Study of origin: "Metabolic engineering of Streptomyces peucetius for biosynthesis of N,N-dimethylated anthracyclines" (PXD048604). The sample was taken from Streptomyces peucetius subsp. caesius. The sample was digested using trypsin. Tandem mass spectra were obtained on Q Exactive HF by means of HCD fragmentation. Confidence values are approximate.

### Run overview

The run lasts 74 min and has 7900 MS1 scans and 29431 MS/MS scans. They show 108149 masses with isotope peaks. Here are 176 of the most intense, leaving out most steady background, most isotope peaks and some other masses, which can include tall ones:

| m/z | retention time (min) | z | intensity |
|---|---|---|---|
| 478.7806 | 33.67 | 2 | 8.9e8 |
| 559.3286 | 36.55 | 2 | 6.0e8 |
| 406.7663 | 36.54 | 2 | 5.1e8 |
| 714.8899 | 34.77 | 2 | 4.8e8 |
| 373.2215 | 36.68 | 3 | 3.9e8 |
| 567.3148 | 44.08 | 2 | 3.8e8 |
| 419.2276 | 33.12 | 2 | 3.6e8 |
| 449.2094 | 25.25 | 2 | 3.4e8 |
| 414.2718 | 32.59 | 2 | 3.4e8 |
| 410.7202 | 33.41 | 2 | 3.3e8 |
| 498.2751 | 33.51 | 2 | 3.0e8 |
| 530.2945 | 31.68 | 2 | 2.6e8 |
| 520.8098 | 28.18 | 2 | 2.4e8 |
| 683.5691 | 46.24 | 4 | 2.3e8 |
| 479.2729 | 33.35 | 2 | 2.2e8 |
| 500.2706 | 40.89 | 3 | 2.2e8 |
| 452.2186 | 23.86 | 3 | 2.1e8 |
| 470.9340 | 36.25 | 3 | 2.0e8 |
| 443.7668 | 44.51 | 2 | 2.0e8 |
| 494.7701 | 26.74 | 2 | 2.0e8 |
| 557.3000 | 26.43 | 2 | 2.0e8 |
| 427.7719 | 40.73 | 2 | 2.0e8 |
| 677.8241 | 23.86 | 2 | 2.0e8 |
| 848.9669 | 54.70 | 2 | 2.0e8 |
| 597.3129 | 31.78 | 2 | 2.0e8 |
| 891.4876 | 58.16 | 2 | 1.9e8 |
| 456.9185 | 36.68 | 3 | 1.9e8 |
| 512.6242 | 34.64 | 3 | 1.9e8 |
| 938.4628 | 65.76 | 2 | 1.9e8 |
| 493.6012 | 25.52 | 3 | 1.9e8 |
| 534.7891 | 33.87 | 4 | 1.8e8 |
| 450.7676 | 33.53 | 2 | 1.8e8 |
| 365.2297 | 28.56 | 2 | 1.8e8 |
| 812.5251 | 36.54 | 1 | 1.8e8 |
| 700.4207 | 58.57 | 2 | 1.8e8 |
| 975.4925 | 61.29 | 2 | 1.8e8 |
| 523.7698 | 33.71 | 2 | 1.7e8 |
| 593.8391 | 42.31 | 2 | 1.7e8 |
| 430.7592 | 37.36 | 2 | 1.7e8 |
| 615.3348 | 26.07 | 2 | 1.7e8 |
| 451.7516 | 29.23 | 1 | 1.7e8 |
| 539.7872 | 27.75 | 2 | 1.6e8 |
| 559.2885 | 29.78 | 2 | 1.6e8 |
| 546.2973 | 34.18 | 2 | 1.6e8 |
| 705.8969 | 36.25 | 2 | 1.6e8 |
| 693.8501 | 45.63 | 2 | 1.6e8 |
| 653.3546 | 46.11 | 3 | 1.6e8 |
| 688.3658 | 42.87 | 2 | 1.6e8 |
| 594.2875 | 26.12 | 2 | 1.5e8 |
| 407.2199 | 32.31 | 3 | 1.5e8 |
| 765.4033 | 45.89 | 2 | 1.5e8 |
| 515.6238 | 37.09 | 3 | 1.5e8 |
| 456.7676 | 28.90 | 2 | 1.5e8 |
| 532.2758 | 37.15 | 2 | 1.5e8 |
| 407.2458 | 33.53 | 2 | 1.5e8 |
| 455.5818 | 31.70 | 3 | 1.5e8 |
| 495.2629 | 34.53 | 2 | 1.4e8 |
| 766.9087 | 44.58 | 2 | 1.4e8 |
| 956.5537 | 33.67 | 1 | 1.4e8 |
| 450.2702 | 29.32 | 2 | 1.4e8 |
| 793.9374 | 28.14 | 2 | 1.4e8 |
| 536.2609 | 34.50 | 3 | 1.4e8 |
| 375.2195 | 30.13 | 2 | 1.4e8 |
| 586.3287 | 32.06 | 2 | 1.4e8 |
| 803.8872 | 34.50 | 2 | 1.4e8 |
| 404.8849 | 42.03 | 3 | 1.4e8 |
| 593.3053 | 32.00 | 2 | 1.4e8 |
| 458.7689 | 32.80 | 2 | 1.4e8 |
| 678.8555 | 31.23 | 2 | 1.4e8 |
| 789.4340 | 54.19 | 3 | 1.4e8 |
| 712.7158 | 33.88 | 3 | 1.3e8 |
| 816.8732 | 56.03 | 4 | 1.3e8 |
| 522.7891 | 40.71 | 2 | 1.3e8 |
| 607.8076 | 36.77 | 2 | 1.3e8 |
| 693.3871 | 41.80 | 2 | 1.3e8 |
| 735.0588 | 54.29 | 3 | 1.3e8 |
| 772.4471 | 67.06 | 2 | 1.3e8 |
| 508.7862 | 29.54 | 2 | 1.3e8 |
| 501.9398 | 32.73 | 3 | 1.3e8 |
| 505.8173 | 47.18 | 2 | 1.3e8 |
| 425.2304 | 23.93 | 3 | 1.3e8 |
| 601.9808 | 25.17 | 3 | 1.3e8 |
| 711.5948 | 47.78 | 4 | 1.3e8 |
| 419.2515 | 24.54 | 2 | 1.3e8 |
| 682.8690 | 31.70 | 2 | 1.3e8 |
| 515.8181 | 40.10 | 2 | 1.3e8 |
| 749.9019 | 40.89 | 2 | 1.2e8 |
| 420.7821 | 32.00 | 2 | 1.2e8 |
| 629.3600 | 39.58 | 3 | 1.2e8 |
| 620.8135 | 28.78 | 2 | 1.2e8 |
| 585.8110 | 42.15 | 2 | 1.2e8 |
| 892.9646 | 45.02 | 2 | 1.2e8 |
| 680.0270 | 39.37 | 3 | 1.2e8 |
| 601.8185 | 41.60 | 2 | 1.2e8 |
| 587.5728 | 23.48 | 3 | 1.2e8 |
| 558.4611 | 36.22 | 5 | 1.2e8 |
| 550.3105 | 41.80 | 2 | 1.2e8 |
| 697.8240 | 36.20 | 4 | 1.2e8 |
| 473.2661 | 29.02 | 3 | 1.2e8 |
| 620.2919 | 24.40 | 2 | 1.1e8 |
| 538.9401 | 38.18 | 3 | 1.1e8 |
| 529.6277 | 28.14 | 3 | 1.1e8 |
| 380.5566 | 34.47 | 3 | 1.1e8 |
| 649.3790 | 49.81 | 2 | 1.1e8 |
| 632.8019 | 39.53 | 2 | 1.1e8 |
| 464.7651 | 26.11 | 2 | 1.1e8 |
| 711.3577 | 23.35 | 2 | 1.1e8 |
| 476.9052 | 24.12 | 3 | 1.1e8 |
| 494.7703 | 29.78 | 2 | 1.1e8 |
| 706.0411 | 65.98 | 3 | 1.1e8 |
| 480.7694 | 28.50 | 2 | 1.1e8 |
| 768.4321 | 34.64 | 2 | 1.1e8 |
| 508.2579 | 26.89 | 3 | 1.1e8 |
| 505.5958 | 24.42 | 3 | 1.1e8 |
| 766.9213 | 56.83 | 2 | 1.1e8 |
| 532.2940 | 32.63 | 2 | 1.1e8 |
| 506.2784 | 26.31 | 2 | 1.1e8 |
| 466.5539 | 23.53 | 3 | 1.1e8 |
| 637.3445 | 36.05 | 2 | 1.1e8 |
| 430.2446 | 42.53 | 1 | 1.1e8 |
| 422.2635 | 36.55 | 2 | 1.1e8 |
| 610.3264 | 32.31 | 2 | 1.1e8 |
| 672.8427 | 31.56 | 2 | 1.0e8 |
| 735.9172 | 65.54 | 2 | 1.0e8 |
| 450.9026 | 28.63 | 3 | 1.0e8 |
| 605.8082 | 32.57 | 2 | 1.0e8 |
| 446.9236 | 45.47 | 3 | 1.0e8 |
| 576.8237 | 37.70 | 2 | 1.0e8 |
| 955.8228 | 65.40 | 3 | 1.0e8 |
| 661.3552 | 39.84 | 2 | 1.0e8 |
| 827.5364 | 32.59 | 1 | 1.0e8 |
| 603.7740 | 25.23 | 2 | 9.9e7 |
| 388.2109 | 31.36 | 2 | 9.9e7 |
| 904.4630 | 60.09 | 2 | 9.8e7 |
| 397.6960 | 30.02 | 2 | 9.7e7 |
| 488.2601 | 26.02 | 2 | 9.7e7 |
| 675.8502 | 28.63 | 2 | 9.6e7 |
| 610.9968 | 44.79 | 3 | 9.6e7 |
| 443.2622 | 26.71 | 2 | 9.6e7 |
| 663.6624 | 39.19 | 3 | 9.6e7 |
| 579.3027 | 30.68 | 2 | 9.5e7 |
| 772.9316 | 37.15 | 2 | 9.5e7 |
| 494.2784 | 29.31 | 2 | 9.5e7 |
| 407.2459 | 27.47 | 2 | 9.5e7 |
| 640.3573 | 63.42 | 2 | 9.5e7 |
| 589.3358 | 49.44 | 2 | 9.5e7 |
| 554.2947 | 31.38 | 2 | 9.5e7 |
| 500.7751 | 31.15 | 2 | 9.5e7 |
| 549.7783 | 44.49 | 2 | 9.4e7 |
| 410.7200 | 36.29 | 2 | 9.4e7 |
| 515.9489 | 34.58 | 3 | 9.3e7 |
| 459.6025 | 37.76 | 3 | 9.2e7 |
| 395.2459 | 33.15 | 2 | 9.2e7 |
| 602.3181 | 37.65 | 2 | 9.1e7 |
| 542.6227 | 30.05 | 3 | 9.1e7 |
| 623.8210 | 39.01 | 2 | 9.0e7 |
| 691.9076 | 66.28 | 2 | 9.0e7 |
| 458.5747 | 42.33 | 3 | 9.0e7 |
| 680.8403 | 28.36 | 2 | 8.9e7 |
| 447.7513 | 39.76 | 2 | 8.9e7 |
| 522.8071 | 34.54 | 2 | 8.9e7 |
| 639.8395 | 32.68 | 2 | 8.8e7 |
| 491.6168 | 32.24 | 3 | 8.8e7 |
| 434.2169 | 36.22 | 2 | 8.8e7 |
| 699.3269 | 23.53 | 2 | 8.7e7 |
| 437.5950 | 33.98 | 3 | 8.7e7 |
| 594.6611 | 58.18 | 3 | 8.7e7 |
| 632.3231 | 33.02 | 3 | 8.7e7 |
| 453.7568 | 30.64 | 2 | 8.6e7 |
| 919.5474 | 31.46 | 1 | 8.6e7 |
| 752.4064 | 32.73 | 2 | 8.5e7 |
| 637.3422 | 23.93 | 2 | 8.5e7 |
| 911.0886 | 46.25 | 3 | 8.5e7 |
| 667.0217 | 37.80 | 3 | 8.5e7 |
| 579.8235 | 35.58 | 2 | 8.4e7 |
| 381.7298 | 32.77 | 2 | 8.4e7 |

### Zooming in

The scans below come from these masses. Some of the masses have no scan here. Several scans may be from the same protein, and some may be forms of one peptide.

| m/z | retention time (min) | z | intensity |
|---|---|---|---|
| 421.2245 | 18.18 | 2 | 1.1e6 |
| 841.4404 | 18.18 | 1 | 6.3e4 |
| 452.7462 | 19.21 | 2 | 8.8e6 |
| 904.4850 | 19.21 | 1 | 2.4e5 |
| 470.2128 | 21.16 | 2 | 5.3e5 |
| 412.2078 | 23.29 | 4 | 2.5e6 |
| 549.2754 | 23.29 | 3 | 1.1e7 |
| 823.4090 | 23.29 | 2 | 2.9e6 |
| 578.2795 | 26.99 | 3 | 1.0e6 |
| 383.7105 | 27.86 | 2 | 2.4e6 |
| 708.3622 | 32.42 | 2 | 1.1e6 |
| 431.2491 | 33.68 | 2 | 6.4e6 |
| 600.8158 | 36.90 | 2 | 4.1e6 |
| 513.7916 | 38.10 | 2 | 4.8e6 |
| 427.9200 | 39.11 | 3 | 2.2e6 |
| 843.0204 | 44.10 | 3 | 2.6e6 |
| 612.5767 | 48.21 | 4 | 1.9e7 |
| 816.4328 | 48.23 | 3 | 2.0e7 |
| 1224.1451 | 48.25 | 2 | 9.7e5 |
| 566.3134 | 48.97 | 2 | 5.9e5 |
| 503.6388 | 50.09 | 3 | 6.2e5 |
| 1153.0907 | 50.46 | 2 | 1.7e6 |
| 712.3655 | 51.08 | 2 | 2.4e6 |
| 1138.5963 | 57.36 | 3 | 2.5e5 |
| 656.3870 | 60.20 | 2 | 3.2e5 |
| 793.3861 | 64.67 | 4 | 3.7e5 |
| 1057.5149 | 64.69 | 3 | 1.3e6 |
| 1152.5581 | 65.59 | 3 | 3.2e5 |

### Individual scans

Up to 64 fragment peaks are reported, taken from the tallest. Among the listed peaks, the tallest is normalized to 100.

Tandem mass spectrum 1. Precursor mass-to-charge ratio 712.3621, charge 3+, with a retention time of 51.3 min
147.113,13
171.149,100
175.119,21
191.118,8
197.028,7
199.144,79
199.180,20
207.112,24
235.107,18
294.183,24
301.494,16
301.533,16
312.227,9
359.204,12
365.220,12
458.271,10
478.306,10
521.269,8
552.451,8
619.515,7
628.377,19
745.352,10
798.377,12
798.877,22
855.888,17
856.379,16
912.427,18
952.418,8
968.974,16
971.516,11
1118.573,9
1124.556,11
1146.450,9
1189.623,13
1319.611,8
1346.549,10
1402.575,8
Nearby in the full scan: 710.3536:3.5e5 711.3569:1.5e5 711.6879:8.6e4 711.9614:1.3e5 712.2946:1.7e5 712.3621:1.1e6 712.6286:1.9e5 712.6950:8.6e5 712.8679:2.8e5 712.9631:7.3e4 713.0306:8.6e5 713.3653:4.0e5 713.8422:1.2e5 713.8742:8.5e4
Peptide candidates: {"VVLLDGGYH[Carbamidomethyl]EVDSSELAFK": "medium, 65%"}
Assigned peaks:
y(1): 147.113
a(2): 171.149
b(2): 199.144
y(2): 294.183
b(3): 312.227
y(3): 365.220
y(4): 478.306
y(14)^2: 798.377
y(14)^2 M+1: 798.877
y(15)^2: 855.888
y(16)^2: 912.427
y(17)^2: 968.974
y(10): 1124.556

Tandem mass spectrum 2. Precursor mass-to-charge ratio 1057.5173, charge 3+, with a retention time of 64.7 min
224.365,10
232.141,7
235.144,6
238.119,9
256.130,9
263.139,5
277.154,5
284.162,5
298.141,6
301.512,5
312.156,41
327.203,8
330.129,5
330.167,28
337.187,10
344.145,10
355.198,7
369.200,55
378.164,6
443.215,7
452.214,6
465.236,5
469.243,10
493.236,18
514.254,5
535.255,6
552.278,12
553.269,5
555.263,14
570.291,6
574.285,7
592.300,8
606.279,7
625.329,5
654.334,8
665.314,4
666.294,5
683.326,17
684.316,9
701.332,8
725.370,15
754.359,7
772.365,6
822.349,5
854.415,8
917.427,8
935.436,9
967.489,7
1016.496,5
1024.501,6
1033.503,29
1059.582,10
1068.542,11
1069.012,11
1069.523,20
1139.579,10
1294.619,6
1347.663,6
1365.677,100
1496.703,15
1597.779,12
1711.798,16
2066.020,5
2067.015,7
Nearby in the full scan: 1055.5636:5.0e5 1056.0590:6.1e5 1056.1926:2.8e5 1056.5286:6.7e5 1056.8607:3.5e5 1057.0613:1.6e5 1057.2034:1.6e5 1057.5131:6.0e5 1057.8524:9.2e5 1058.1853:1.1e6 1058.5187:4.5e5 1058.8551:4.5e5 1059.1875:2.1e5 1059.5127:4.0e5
Peptide candidates: {"DTLYVDDLVAPGTVNTMPEATLEAVADHGR": "high, 99%"}
Assigned peaks:
y(2): 232.141
internal YV-CO: 235.144
internal PGT-H2O: 238.119
internal PGT: 256.130
internal YV: 263.139
internal LY: 277.154
internal PEA: 298.141
b(3)-H2O: 312.156
internal VDD: 330.129
b(3): 330.167
internal DDL: 344.145
internal PGTV: 355.198
y(3): 369.200
internal YVD: 378.164
internal VDDL: 443.215
a(4): 465.236
internal PGTVN: 469.243
b(4): 493.236
y(5): 555.263
y(11)^2: 570.291
b(5)-H2O: 574.285
b(5): 592.300
y(6): 654.334
y(7): 725.370
b(7): 822.349
y(8): 854.415
b(8)-H2O: 917.427
b(8): 935.436
y(9): 967.489
b(9)-H2O: 1016.496
y(20)-H2O^2: 1024.501
y(20)^2: 1033.503
y(10): 1068.542
y(21)^2: 1069.012
y(21)^2 M+1: 1069.523
y(11): 1139.579
y(13)-H2O: 1347.663
y(13): 1365.677
y(14): 1496.703
y(15): 1597.779
y(16): 1711.798
y(20): 2066.020
y(20) M+1: 2067.015

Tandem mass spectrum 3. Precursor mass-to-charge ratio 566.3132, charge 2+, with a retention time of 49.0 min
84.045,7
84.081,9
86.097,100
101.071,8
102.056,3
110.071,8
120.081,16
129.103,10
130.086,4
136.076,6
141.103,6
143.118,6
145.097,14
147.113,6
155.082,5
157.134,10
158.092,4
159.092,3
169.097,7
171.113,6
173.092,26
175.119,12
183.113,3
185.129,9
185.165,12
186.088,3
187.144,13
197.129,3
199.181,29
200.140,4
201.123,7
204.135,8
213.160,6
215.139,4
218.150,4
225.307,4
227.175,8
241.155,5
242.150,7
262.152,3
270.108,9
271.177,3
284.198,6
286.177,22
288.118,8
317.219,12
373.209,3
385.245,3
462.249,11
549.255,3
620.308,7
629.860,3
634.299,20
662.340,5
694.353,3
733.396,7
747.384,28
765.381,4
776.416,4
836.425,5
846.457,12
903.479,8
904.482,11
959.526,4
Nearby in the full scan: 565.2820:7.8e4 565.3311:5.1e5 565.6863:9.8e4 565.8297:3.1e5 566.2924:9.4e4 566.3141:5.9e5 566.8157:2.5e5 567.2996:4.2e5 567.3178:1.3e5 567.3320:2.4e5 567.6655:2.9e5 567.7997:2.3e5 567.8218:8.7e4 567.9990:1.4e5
Peptide candidates: {"TALVIGDVMGR": "high, 99%"}
Assigned peaks:
imm L/I: 86.097
internal IG-CO: 143.118
a(2): 145.097
b(2)-H2O: 155.082
internal AL-CO: 157.134
y(1)-NH3: 158.092
internal IG: 171.113
b(2): 173.092
y(1): 175.119
internal AL: 185.129
internal LV-CO: 185.165
internal LV: 213.160
internal ALV: 284.198
b(3): 286.177
b(4): 385.245
y(4): 462.249
y(6): 634.299
y(7): 747.384
y(8): 846.457

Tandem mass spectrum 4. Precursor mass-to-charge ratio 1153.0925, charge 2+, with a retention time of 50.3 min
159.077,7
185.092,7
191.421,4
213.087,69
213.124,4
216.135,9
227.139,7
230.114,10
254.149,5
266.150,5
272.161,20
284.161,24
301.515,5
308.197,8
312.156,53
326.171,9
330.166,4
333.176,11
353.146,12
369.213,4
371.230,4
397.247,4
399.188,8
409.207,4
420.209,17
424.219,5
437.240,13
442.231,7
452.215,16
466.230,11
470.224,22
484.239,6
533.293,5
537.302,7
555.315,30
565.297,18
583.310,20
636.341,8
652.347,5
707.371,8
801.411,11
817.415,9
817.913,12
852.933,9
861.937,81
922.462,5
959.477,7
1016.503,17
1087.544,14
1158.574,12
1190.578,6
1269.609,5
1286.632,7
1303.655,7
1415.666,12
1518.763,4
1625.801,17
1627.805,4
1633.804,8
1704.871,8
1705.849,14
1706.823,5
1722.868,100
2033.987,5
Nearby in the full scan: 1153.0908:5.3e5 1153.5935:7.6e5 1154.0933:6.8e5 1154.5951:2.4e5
Peptide candidates: {"SALPDVPPIEQAAGGTGPNLSKDA": "high, 99%"}
Assigned peaks:
b(2): 159.077
internal PD-CO: 185.092
internal PD: 213.087
internal SK: 216.135
b(3)-H2O: 254.149
b(3): 272.161
internal PPI: 308.197
internal PDV: 312.156
internal LPD: 326.171
y(3): 333.176
b(4): 369.213
internal PDVP: 409.207
y(4): 420.209
internal PPIE: 437.240
internal IEQA: 442.231
b(5)-H2O: 466.230
b(5): 484.239
y(5): 533.293
a(6): 555.315
b(6)-H2O: 565.297
b(6): 583.310
y(8): 801.411
y(18)-H2O^2: 852.933
y(18)^2: 861.937
y(10): 959.477
y(11): 1016.503
y(12): 1087.544
y(13): 1158.574
y(14)-NH3: 1269.609
y(14): 1286.632
y(15): 1415.666
y(17): 1625.801
y(18)-H2O: 1704.871
y(18)-NH3: 1705.849
y(18): 1722.868

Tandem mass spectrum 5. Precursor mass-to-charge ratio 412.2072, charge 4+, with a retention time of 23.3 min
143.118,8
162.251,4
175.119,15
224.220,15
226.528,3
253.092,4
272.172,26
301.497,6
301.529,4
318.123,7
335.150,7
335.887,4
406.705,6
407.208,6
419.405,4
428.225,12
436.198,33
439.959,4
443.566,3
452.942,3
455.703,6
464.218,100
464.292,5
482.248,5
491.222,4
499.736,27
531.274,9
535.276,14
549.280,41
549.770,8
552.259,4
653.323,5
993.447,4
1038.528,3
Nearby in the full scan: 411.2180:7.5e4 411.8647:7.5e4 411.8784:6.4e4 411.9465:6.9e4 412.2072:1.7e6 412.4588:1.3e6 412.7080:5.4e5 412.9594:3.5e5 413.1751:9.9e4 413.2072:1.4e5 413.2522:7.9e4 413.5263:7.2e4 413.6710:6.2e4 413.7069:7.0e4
Peptide candidates: {"REGRPSEDAVLTC[Carbamidomethyl]R": "high, 99%"}
Assigned peaks:
y(1): 175.119
y(2)-NH3: 318.123
y(2): 335.150
b(7)^2: 406.705
b(7)^2 M+1: 407.208
y(3): 436.198
b(8)-NH3^2: 455.703
b(8)^2: 464.218
b(4)-NH3: 482.248
b(9)-NH3^2: 491.222
b(9)^2: 499.736
y(4)-H2O: 531.274
y(4): 549.280

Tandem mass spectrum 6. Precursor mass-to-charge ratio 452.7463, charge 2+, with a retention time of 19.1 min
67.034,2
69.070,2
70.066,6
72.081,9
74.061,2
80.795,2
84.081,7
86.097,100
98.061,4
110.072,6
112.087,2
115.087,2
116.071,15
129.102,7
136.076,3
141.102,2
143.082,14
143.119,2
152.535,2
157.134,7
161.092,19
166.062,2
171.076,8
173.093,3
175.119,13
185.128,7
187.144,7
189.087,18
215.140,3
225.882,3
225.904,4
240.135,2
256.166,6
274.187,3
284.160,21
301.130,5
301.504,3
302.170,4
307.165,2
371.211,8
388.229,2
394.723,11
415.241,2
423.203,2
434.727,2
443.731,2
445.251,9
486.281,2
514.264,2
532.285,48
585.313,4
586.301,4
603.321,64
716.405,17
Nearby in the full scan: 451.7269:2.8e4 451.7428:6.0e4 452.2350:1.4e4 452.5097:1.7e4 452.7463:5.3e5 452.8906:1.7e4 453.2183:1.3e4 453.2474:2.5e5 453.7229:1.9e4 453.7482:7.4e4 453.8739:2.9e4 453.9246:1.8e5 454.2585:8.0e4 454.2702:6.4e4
Peptide candidates: {"STIASGNVR": "high, 99%"}
Assigned peaks:
imm V: 72.081
imm T: 74.061
imm L/I: 86.097
imm R-NH3: 112.087
internal IA-CO: 157.134
a(2): 161.092
b(2)-H2O: 171.076
y(1): 175.119
internal IA: 185.128
internal TI-CO: 187.144
b(2): 189.087
internal TI: 215.140
y(2): 274.187
b(3)-H2O: 284.160
b(3): 302.170
y(3): 388.229
y(4): 445.251
y(5): 532.285
y(6)-H2O: 585.313
y(6)-NH3: 586.301
y(6): 603.321
y(7): 716.405

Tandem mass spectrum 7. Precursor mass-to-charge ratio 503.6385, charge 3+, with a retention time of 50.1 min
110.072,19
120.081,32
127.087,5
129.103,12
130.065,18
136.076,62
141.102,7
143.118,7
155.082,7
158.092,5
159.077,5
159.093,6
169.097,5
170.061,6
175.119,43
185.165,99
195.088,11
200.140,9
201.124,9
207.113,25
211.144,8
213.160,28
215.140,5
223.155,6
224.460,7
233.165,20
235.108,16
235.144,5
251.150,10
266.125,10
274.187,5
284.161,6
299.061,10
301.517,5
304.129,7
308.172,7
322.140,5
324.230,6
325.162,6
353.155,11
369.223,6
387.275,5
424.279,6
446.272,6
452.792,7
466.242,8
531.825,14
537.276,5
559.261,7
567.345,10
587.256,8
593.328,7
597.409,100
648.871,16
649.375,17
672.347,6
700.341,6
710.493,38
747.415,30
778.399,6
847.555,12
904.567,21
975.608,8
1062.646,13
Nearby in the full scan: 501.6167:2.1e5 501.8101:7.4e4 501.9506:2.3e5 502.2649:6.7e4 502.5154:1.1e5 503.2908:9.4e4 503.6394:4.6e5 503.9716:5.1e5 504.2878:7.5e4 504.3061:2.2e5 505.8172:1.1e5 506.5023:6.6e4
Peptide candidates: {"LVYASAGHLPILVR": "high, 99%"}
Assigned peaks:
imm H: 110.072
imm Y: 136.076
y(1)-NH3: 158.092
internal AS: 159.077
y(1): 175.119
a(2): 185.165
internal GH: 195.088
internal YA-CO: 207.113
internal LP: 211.144
b(2): 213.160
internal HL-CO: 223.155
internal YA: 235.108
internal HL: 251.150
internal AGH: 266.125
y(2): 274.187
internal YAS-H2O: 304.129
internal GHL: 308.172
internal YAS: 322.140
internal LPI: 324.230
internal SAGH: 353.155
y(3): 387.275
y(7)^2: 424.279
y(8)^2: 452.792
y(10)^2: 531.825
y(11)^2: 567.345
y(5): 597.409
y(12)^2: 648.871
y(12)^2 M+1: 649.375
y(6): 710.493
y(7): 847.555
y(8): 904.567
y(9): 975.608
y(10): 1062.646

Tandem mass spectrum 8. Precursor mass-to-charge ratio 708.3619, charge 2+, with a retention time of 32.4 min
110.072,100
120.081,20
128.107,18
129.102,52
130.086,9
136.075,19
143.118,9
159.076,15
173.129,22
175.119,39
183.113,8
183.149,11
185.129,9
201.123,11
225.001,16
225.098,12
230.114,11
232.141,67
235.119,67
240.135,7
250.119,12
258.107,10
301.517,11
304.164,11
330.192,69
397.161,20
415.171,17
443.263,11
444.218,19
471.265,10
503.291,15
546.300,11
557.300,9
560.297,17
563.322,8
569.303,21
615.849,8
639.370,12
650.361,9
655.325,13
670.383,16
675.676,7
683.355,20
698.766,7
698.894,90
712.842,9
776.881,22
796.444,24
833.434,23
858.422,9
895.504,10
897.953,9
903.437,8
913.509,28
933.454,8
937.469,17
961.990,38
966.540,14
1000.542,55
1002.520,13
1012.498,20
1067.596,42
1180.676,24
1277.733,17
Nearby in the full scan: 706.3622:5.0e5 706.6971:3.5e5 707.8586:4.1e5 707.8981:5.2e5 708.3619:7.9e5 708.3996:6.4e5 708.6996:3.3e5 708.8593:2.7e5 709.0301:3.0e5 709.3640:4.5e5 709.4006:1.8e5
Peptide candidates: {"NYHSGSVLLPDGR as its M+1 isotope": "high, 99%"}
Assigned peaks:
imm H: 110.072
imm Y: 136.075
y(1): 175.119
y(2): 232.141
a(2): 250.119
b(3)-H2O: 397.161
b(3): 415.171
y(4): 444.218
y(5): 557.300
y(11)-H2O^2: 560.297
y(11)^2: 569.303
y(6): 670.383
b(8): 858.422
y(9)-H2O: 895.504
y(9): 913.509
y(10): 1000.542

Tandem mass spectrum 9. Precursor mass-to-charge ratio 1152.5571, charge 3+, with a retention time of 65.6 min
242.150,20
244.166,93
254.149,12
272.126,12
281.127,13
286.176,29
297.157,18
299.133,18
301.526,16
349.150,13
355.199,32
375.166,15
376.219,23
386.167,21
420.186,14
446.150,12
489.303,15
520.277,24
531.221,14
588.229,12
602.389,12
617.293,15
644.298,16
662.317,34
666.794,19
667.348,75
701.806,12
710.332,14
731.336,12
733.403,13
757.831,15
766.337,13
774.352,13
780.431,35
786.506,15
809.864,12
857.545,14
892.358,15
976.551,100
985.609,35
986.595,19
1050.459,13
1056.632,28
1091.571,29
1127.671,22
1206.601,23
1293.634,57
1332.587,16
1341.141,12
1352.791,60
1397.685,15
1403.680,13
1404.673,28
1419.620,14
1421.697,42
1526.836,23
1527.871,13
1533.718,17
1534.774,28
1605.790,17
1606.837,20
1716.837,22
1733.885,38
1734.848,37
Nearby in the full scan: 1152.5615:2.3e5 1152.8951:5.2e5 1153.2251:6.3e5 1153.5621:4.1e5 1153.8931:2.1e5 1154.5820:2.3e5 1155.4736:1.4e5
Peptide candidates: {"EAGYQLPPGYSMMQGTSMSSPQAAGAAALLLSAAK": "fairly high, 90%"}
Assigned peaks:
internal SSP: 272.126
internal PQA: 297.157
internal GYQ: 349.150
y(4): 376.219
internal AGYQ: 420.186
y(5): 489.303
b(5)-H2O: 531.221
y(6): 602.389
b(6)-H2O: 644.298
b(6): 662.317
y(8): 786.506
y(9): 857.545
y(11): 985.609
y(12): 1056.632
y(13): 1127.671
y(15): 1352.791
y(29)^2: 1397.685
y(17): 1526.836

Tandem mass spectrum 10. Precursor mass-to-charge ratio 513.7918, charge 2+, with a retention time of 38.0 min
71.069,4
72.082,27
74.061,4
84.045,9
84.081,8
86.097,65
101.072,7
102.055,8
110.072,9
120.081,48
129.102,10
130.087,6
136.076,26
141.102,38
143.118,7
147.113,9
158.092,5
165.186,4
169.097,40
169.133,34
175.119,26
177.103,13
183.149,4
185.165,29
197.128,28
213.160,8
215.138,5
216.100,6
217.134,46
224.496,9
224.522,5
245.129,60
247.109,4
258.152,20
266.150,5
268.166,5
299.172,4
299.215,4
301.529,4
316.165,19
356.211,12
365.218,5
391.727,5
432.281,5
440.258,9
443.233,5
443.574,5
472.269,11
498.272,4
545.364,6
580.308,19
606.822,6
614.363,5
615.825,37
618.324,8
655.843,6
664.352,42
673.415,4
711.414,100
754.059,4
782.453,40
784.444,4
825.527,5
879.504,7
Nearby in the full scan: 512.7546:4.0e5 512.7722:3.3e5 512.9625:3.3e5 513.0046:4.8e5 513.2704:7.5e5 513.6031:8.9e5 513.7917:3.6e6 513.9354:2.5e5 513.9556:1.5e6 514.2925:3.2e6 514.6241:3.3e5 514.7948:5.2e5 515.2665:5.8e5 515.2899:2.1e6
Peptide candidates: {"FPAPVPVGSR": "high, 99%"}
Assigned peaks:
imm V: 72.082
imm F: 120.081
internal PA-CO: 141.102
y(1)-NH3: 158.092
internal PA: 169.097
internal PV-CO: 169.133
y(1): 175.119
internal PV: 197.128
a(2): 217.134
b(2): 245.129
y(5)^2: 258.152
internal PAP: 266.150
internal APV: 268.166
y(6)-NH3^2: 299.172
b(3): 316.165
y(7)^2: 356.211
internal PAPV: 365.218
y(8)^2: 391.727
y(9)^2: 440.258
y(5)-NH3: 498.272
y(6): 614.363
y(7): 711.414
y(8): 782.453
y(9): 879.504

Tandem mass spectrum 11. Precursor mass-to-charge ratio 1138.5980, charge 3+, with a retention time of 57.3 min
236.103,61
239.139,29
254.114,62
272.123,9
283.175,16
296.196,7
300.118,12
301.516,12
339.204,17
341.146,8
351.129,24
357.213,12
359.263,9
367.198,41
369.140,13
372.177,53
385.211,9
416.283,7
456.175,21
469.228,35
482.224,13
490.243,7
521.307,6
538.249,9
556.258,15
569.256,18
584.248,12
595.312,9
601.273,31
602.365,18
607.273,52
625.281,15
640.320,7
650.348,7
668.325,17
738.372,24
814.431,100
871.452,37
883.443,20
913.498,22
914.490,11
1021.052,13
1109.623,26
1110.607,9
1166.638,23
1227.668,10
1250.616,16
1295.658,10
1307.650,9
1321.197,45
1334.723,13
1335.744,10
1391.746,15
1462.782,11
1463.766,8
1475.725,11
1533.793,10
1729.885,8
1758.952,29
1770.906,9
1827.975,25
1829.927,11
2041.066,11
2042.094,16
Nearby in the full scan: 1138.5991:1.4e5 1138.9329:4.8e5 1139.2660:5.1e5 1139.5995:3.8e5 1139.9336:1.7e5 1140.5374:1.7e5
Peptide candidates: unassigned

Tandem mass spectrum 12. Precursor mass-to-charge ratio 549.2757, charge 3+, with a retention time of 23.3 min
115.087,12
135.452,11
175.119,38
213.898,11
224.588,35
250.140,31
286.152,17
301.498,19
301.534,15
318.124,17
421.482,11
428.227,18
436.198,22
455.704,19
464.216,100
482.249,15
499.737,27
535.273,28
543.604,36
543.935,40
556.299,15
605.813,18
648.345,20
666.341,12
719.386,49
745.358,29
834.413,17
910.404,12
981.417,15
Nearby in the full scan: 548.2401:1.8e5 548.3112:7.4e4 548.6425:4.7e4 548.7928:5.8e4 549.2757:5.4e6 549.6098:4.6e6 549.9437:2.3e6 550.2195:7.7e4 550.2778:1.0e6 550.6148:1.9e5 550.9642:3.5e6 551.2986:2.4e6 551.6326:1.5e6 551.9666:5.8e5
Same neutral mass as scan 5, in a different charge state and at about the same time. The peaks in common include that scan's b(8)^2, b(9)^2, y(1) and y(3).
Peptide candidates: {"REGRPSEDAVLTC[Carbamidomethyl]R": "high, 99%"}
Assigned peaks:
y(1): 175.119
b(4)^2: 250.140
b(2): 286.152
y(2)-NH3: 318.124
y(3): 436.198
b(8)-NH3^2: 455.704
b(8)^2: 464.216
b(4)-NH3: 482.249
b(9)^2: 499.737
precursor-NH3^3: 543.604
precursor-NH3^3 M+1: 543.935
b(11)^2: 605.813
y(5): 648.345
b(6)-NH3: 666.341
y(6): 719.386
y(13)^2: 745.358
y(7): 834.413
b(8)-NH3: 910.404

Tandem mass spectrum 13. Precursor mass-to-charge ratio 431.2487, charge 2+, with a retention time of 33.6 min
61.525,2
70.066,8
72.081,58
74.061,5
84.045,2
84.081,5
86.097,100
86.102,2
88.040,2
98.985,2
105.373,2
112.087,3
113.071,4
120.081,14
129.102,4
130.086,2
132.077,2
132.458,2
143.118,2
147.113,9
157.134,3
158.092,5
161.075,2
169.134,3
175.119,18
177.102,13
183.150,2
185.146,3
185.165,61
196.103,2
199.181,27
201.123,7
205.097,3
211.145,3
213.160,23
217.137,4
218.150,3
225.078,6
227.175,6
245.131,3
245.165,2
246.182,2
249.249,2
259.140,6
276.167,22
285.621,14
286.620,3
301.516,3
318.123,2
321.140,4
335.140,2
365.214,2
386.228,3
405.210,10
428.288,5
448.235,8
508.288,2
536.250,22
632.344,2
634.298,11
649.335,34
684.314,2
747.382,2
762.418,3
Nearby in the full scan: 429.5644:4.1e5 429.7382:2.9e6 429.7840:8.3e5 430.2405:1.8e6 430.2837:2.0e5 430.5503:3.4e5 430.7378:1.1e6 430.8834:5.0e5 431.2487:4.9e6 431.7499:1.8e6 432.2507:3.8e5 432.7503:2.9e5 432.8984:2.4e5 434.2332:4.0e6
Peptide candidates: {"VLIMETR": "fairly high, 90%"}
Assigned peaks:
imm V: 72.081
imm T: 74.061
imm E-H2O: 84.045
imm L/I: 86.097
imm R-NH3: 112.087
y(1)-NH3: 158.092
y(1): 175.119
a(2): 185.165
internal LI-CO: 199.181
b(2): 213.160
internal IM-CO: 217.137
internal LI: 227.175
internal IM: 245.131
y(2)-NH3: 259.140
y(2): 276.167
y(3): 405.210
y(4): 536.250
y(5): 649.335
y(6): 762.418

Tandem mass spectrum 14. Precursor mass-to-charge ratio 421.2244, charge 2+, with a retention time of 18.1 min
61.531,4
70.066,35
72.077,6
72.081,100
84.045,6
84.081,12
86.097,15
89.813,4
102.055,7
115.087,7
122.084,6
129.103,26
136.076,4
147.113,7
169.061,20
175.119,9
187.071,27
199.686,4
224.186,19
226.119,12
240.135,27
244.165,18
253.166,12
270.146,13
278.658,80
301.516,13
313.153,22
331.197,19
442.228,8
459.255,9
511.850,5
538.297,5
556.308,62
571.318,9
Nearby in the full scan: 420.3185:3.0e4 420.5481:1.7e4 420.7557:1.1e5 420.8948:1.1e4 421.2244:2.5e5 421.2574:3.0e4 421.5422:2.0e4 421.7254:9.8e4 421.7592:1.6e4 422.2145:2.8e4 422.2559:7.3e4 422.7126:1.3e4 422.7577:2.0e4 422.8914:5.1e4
Peptide candidates: {"EGVPQSPK": "high, 99%"}
Assigned peaks:
imm P: 70.066
imm V: 72.081
imm E-H2O: 84.045
imm K-NH3: 84.081
a(1): 102.055
y(1)-H2O: 129.103
y(1): 147.113
b(2)-H2O: 169.061
b(2): 187.071
internal PQ: 226.119
y(2): 244.165
y(5)-NH3^2: 270.146
y(5)^2: 278.658
internal PQS: 313.153
y(3): 331.197
y(4)-NH3: 442.228
y(4): 459.255
y(5)-H2O: 538.297
y(5): 556.308

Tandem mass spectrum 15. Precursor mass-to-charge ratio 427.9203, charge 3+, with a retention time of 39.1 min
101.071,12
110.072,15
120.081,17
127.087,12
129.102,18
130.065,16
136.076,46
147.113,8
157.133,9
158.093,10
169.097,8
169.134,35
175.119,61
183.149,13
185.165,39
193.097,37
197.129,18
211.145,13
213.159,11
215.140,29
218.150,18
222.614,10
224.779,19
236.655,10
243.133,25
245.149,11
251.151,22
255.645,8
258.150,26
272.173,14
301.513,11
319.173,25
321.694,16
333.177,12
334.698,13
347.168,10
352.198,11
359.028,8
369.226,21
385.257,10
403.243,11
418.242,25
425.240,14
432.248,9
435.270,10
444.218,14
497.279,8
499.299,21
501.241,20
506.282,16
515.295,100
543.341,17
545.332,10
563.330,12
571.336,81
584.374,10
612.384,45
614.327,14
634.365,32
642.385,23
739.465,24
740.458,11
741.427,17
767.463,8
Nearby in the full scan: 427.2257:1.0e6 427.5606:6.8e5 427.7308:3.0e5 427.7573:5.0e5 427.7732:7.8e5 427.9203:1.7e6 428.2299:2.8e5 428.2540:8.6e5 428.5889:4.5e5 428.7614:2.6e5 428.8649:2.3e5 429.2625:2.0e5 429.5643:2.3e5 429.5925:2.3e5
Against scan 10, this peptide measures about 255.17 Da heavier. Recurring here: scan 10's y(1) and y(5)^2. Moved by the same mass: that scan's b(3) to 571.336 (b(5) here).
Peptide candidates: {"VRFPAPVPVGSR": "high, 99%"}
Assigned peaks:
imm F: 120.081
y(1)-NH3: 158.093
y(1): 175.119
y(5)^2: 258.150
y(3): 319.173
b(6)^2: 334.698
b(3): 403.243
y(4): 418.242
y(5)-H2O: 497.279
y(5): 515.295
a(5): 543.341
b(5): 571.336
a(7): 739.465
b(7): 767.463

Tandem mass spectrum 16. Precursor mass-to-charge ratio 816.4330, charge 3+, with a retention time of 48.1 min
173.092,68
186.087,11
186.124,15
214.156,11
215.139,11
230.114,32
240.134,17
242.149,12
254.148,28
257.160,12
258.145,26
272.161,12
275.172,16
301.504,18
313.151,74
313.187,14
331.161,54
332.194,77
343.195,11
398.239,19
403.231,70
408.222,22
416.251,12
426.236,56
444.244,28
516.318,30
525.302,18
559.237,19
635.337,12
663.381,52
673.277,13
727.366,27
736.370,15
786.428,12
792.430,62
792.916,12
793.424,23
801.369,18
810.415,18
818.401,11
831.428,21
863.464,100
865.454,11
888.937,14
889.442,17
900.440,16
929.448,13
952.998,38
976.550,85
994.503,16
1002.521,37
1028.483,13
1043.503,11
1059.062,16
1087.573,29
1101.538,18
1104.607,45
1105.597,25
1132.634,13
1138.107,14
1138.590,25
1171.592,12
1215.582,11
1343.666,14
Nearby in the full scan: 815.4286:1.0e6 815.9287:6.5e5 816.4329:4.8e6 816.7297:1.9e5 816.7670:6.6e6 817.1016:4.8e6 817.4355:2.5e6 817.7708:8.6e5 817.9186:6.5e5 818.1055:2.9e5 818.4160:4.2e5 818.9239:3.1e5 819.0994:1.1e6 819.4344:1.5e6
Peptide candidates: {"TAGTIVKDEGEGGKQLAEFLAGQK": "high, 99%"}
Assigned peaks:
b(2): 173.092
internal GQ: 186.087
internal GK: 186.124
internal QL-CO: 214.156
internal TI: 215.139
b(3): 230.114
internal QL: 242.149
internal GTI-H2O: 254.148
y(2)-H2O: 257.160
y(2)-NH3: 258.145
internal GTI: 272.161
y(2): 275.172
b(4)-H2O: 313.151
internal QLA: 313.187
b(4): 331.161
y(3): 332.194
internal VKD: 343.195
y(4): 403.231
a(5): 416.251
b(5)-H2O: 426.236
b(5): 444.244
y(5): 516.318
b(6)-H2O: 525.302
y(6): 663.381
b(15)-H2O^2: 727.366
b(15)^2: 736.370
b(8): 786.428
y(7): 792.430
b(16)^2: 792.916
b(16)^2 M+1: 793.424
precursor-H2O^3: 810.415
y(16)^2: 831.428
y(8): 863.464
y(17)^2: 888.937
y(17)^2 M+1: 889.442
y(18)^2: 952.998
y(9): 976.550
y(19)^2: 1002.521
y(20)^2: 1059.062
y(10)-NH3: 1087.573
b(11): 1101.538
y(10): 1104.607
y(22)^2: 1138.107
b(13): 1215.582
b(14): 1343.666

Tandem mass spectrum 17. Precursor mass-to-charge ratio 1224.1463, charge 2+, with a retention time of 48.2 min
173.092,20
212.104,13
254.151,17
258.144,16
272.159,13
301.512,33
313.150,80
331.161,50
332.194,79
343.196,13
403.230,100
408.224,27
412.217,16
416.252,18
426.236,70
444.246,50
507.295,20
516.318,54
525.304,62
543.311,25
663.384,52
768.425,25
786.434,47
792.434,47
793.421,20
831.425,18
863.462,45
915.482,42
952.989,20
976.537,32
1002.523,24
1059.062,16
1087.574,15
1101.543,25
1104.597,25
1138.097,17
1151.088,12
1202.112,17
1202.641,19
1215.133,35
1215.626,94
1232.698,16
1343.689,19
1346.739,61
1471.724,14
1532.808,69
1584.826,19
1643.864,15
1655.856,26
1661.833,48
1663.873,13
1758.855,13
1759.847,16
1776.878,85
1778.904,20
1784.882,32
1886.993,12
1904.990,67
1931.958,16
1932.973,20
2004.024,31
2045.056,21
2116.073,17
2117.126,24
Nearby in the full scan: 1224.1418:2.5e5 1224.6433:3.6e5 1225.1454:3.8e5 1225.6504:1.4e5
Same neutral mass as scan 16, at another charge and at about the same time. Recurring here: scan 16's y(8), y(9), y(10), y(16)^2, y(18)^2, y(19)^2, y(20)^2 and y(22)^2.
Peptide candidates: {"TAGTIVKDEGEGGKQLAEFLAGQK": "high, 99%"}
Assigned peaks:
b(2): 173.092
b(3)-H2O: 212.104
internal GTI-H2O: 254.151
y(2)-NH3: 258.144
internal GTI: 272.159
b(4)-H2O: 313.150
b(4): 331.161
y(3): 332.194
internal VKD: 343.196
y(4): 403.230
a(5): 416.252
b(5)-H2O: 426.236
b(5): 444.246
y(5): 516.318
b(6)-H2O: 525.304
b(6): 543.311
y(6): 663.384
b(8)-H2O: 768.425
b(8): 786.434
y(7): 792.434
y(16)^2: 831.425
y(8): 863.462
b(9): 915.482
y(18)^2: 952.989
y(9): 976.537
y(19)^2: 1002.523
y(20)^2: 1059.062
y(10)-NH3: 1087.574
b(11): 1101.543
y(10): 1104.597
y(22)^2: 1138.097
b(23)^2: 1151.088
precursor-H2O^2: 1215.133
precursor-NH3^2: 1215.626
y(11): 1232.698
b(14): 1343.689
y(13): 1346.739
b(15): 1471.724
y(15): 1532.808
b(16): 1584.826
y(16)-H2O: 1643.864
b(17): 1655.856
y(16): 1661.833
y(17)-H2O: 1758.855
y(17)-NH3: 1759.847
y(17): 1776.878
b(18): 1784.882
y(18): 1904.990
b(19): 1931.958
b(19) M+1: 1932.973
y(19): 2004.024
b(20): 2045.056
b(21): 2116.073
y(20): 2117.126

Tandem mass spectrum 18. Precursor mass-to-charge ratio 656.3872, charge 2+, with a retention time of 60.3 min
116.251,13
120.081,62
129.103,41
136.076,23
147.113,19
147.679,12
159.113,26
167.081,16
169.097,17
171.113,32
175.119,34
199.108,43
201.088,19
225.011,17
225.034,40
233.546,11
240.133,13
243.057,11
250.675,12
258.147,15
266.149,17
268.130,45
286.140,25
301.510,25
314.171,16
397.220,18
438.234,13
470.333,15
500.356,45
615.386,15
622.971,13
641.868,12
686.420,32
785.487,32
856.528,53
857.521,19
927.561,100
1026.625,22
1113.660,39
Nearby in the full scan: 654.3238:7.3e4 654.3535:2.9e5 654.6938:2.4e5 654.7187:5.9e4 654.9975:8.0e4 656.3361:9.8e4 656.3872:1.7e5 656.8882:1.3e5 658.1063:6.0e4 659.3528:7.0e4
Peptide candidates: {"TPSVAAVADVLIR": "high, 99%"}
Assigned peaks:
a(2): 171.113
y(1): 175.119
b(2): 199.108
a(3): 258.147
b(3)-H2O: 268.130
b(3): 286.140
b(5)-H2O: 438.234
y(4): 500.356
y(5): 615.386
y(6): 686.420
y(7): 785.487
y(8): 856.528
y(9): 927.561
y(10): 1026.625
y(11): 1113.660

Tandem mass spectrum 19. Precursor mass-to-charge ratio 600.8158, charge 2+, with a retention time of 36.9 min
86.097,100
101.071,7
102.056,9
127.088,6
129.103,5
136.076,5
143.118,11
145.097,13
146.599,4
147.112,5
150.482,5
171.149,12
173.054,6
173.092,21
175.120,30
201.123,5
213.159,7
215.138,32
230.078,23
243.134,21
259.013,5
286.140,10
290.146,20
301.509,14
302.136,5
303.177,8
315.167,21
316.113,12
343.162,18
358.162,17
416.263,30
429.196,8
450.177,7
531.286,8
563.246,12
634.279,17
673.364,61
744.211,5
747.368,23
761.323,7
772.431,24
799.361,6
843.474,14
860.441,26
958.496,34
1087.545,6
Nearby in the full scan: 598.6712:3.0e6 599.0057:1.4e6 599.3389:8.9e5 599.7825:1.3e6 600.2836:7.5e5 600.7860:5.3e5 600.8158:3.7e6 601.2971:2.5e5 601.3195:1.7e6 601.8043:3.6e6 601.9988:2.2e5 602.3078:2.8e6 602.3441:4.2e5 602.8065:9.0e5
Peptide candidates: {"IEDAVAADLAGR": "high, 99%"}
Assigned peaks:
imm L/I: 86.097
imm E: 102.056
y(1): 175.120
a(2): 215.138
b(2): 243.134
internal DAV: 286.140
y(3): 303.177
internal EDA: 316.113
b(3): 358.162
y(4): 416.263
b(4): 429.196
y(5): 531.286
y(7): 673.364
y(8): 772.431
y(9): 843.474
y(10): 958.496
y(11): 1087.545

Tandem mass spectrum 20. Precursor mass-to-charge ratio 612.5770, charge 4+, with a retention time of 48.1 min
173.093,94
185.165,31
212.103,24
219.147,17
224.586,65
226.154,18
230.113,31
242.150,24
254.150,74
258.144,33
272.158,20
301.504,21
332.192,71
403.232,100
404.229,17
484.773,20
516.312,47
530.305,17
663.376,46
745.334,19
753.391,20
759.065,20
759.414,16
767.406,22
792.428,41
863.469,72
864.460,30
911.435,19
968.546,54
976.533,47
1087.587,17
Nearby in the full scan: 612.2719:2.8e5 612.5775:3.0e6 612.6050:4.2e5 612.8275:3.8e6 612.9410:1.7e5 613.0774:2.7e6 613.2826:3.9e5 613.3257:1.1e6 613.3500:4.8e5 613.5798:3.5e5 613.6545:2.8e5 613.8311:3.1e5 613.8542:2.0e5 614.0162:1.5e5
Same neutral mass as scan 17, at another charge and at about the same time. Shared peaks include that scan's b(2), y(3), y(4), y(5), y(6), y(7), y(8) and y(9).
Peptide candidates: {"TAGTIVKDEGEGGKQLAEFLAGQK": "fairly high, 90%"}
Assigned peaks:
b(2): 173.093
b(3)-H2O: 212.103
b(3): 230.113
internal QL: 242.150
internal GTI-H2O: 254.150
y(2)-NH3: 258.144
internal GTI: 272.158
y(3): 332.192
y(4): 403.232
y(5): 516.312
y(6): 663.376
y(22)^3: 759.065
y(7): 792.428
y(8): 863.469
y(9): 976.533
y(10)-NH3: 1087.587

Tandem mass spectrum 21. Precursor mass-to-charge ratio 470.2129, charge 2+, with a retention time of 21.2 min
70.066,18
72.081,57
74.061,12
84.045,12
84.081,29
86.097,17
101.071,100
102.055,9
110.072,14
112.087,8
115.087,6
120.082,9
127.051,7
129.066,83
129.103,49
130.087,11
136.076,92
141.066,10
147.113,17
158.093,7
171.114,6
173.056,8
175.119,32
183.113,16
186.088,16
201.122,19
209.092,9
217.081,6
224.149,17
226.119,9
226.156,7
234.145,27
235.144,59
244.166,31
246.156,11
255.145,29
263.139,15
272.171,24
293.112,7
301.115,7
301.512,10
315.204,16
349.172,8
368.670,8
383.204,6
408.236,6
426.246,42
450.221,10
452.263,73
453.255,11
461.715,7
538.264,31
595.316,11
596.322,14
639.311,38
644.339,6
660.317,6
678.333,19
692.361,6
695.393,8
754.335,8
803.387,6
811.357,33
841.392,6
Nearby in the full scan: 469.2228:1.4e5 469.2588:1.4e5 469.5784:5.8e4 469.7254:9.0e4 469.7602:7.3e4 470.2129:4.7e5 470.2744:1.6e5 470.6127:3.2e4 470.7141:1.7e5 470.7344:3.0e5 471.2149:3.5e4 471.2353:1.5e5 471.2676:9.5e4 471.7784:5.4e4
Peptide candidates: {"GAGDTSRFE": "high, 99%"}
Assigned peaks:
imm T: 74.061
imm E-H2O: 84.045
a(2): 101.071
imm E: 102.055
imm R-NH3: 112.087
imm F: 120.082
b(2): 129.066
a(3): 158.093
b(3): 186.088
b(4): 301.115
y(6)-H2O^2: 368.670
y(4): 538.264
y(5): 639.311
y(6): 754.335
y(7): 811.357
Likely interfering peptide: VYEVTDSK, 2+, precursor 470.74. Ions: y(1) 147.113, y(2) 234.145, b(2) 263.139, y(3) 349.172, y(4) 450.221, y(6) 678.333, y(7) 841.392

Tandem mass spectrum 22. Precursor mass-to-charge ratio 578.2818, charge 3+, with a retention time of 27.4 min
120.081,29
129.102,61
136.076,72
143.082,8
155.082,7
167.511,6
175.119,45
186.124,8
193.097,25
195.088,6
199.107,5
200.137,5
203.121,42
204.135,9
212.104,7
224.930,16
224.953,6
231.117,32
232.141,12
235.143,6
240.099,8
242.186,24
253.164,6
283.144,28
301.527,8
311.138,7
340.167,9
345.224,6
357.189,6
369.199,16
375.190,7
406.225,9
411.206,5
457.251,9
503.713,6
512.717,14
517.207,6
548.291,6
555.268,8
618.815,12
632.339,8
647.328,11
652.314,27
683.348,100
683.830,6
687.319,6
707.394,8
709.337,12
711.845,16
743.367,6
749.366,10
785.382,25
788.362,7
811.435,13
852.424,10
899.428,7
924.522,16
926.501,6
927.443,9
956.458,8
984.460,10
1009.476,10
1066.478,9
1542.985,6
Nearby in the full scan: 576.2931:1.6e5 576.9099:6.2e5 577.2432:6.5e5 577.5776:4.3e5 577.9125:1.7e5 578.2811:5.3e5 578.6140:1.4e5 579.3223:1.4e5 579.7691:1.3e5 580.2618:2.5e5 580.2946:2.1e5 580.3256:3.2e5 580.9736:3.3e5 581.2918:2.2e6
Peptide candidates: unassigned

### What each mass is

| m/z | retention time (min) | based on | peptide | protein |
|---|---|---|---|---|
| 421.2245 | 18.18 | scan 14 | EGVPQSPK | - |
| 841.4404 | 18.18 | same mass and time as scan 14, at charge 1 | EGVPQSPK | - |
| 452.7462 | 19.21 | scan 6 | STIASGNVR | - |
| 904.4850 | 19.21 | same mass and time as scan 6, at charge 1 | STIASGNVR | - |
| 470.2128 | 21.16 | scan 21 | GAGDTSRFE | - |
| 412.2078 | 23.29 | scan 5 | REGRPSEDAVLTC[Carbamidomethyl]R | - |
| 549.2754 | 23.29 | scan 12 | REGRPSEDAVLTC[Carbamidomethyl]R | - |
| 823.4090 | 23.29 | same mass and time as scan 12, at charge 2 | REGRPSEDAVLTC[Carbamidomethyl]R | - |
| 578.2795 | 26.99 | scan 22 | unlabelled | - |
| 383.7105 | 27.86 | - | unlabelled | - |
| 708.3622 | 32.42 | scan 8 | NYHSGSVLLPDGR as its M+1 isotope | - |
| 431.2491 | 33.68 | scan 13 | VLIMETR | - |
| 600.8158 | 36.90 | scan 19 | IEDAVAADLAGR | - |
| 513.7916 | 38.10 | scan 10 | FPAPVPVGSR | MaoC family dehydratase (A0ABY6I2R5) |
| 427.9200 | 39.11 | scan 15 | VRFPAPVPVGSR | MaoC family dehydratase (A0ABY6I2R5) |
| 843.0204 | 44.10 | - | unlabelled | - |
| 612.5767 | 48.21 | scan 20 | TAGTIVKDEGEGGKQLAEFLAGQK | - |
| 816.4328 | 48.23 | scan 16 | TAGTIVKDEGEGGKQLAEFLAGQK | - |
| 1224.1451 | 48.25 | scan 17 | TAGTIVKDEGEGGKQLAEFLAGQK | - |
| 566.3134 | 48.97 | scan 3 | TALVIGDVMGR | SpoIIE family protein phosphatase (A0ABY6I7T9) |
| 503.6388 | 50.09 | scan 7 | LVYASAGHLPILVR | SpoIIE family protein phosphatase (A0ABY6I7T9) |
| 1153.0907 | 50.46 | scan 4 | SALPDVPPIEQAAGGTGPNLSKDA | - |
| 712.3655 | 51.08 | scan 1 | VVLLDGGYH[Carbamidomethyl]EVDSSELAFK (uncertain) | - |
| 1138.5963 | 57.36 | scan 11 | unlabelled | - |
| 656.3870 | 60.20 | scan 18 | TPSVAAVADVLIR | - |
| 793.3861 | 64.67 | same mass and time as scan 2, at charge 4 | DTLYVDDLVAPGTVNTMPEATLEAVADHGR | - |
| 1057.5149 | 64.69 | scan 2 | DTLYVDDLVAPGTVNTMPEATLEAVADHGR | - |
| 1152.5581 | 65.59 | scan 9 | EAGYQLPPGYSMMQGTSMSSPQAAGAAALLLSAAK | - |

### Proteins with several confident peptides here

- Scans 3 and 7: 2 peptides of SpoIIE family protein phosphatase (OGH68_17240, A0ABY6I7T9). These scans cover residues 243-253 and 312-325 of its 575 residues.
- Scans 10 and 15: 2 peptides of MaoC family dehydratase (OGH68_07205, A0ABY6I2R5). These scans cover residues 97-108 of its 153 residues.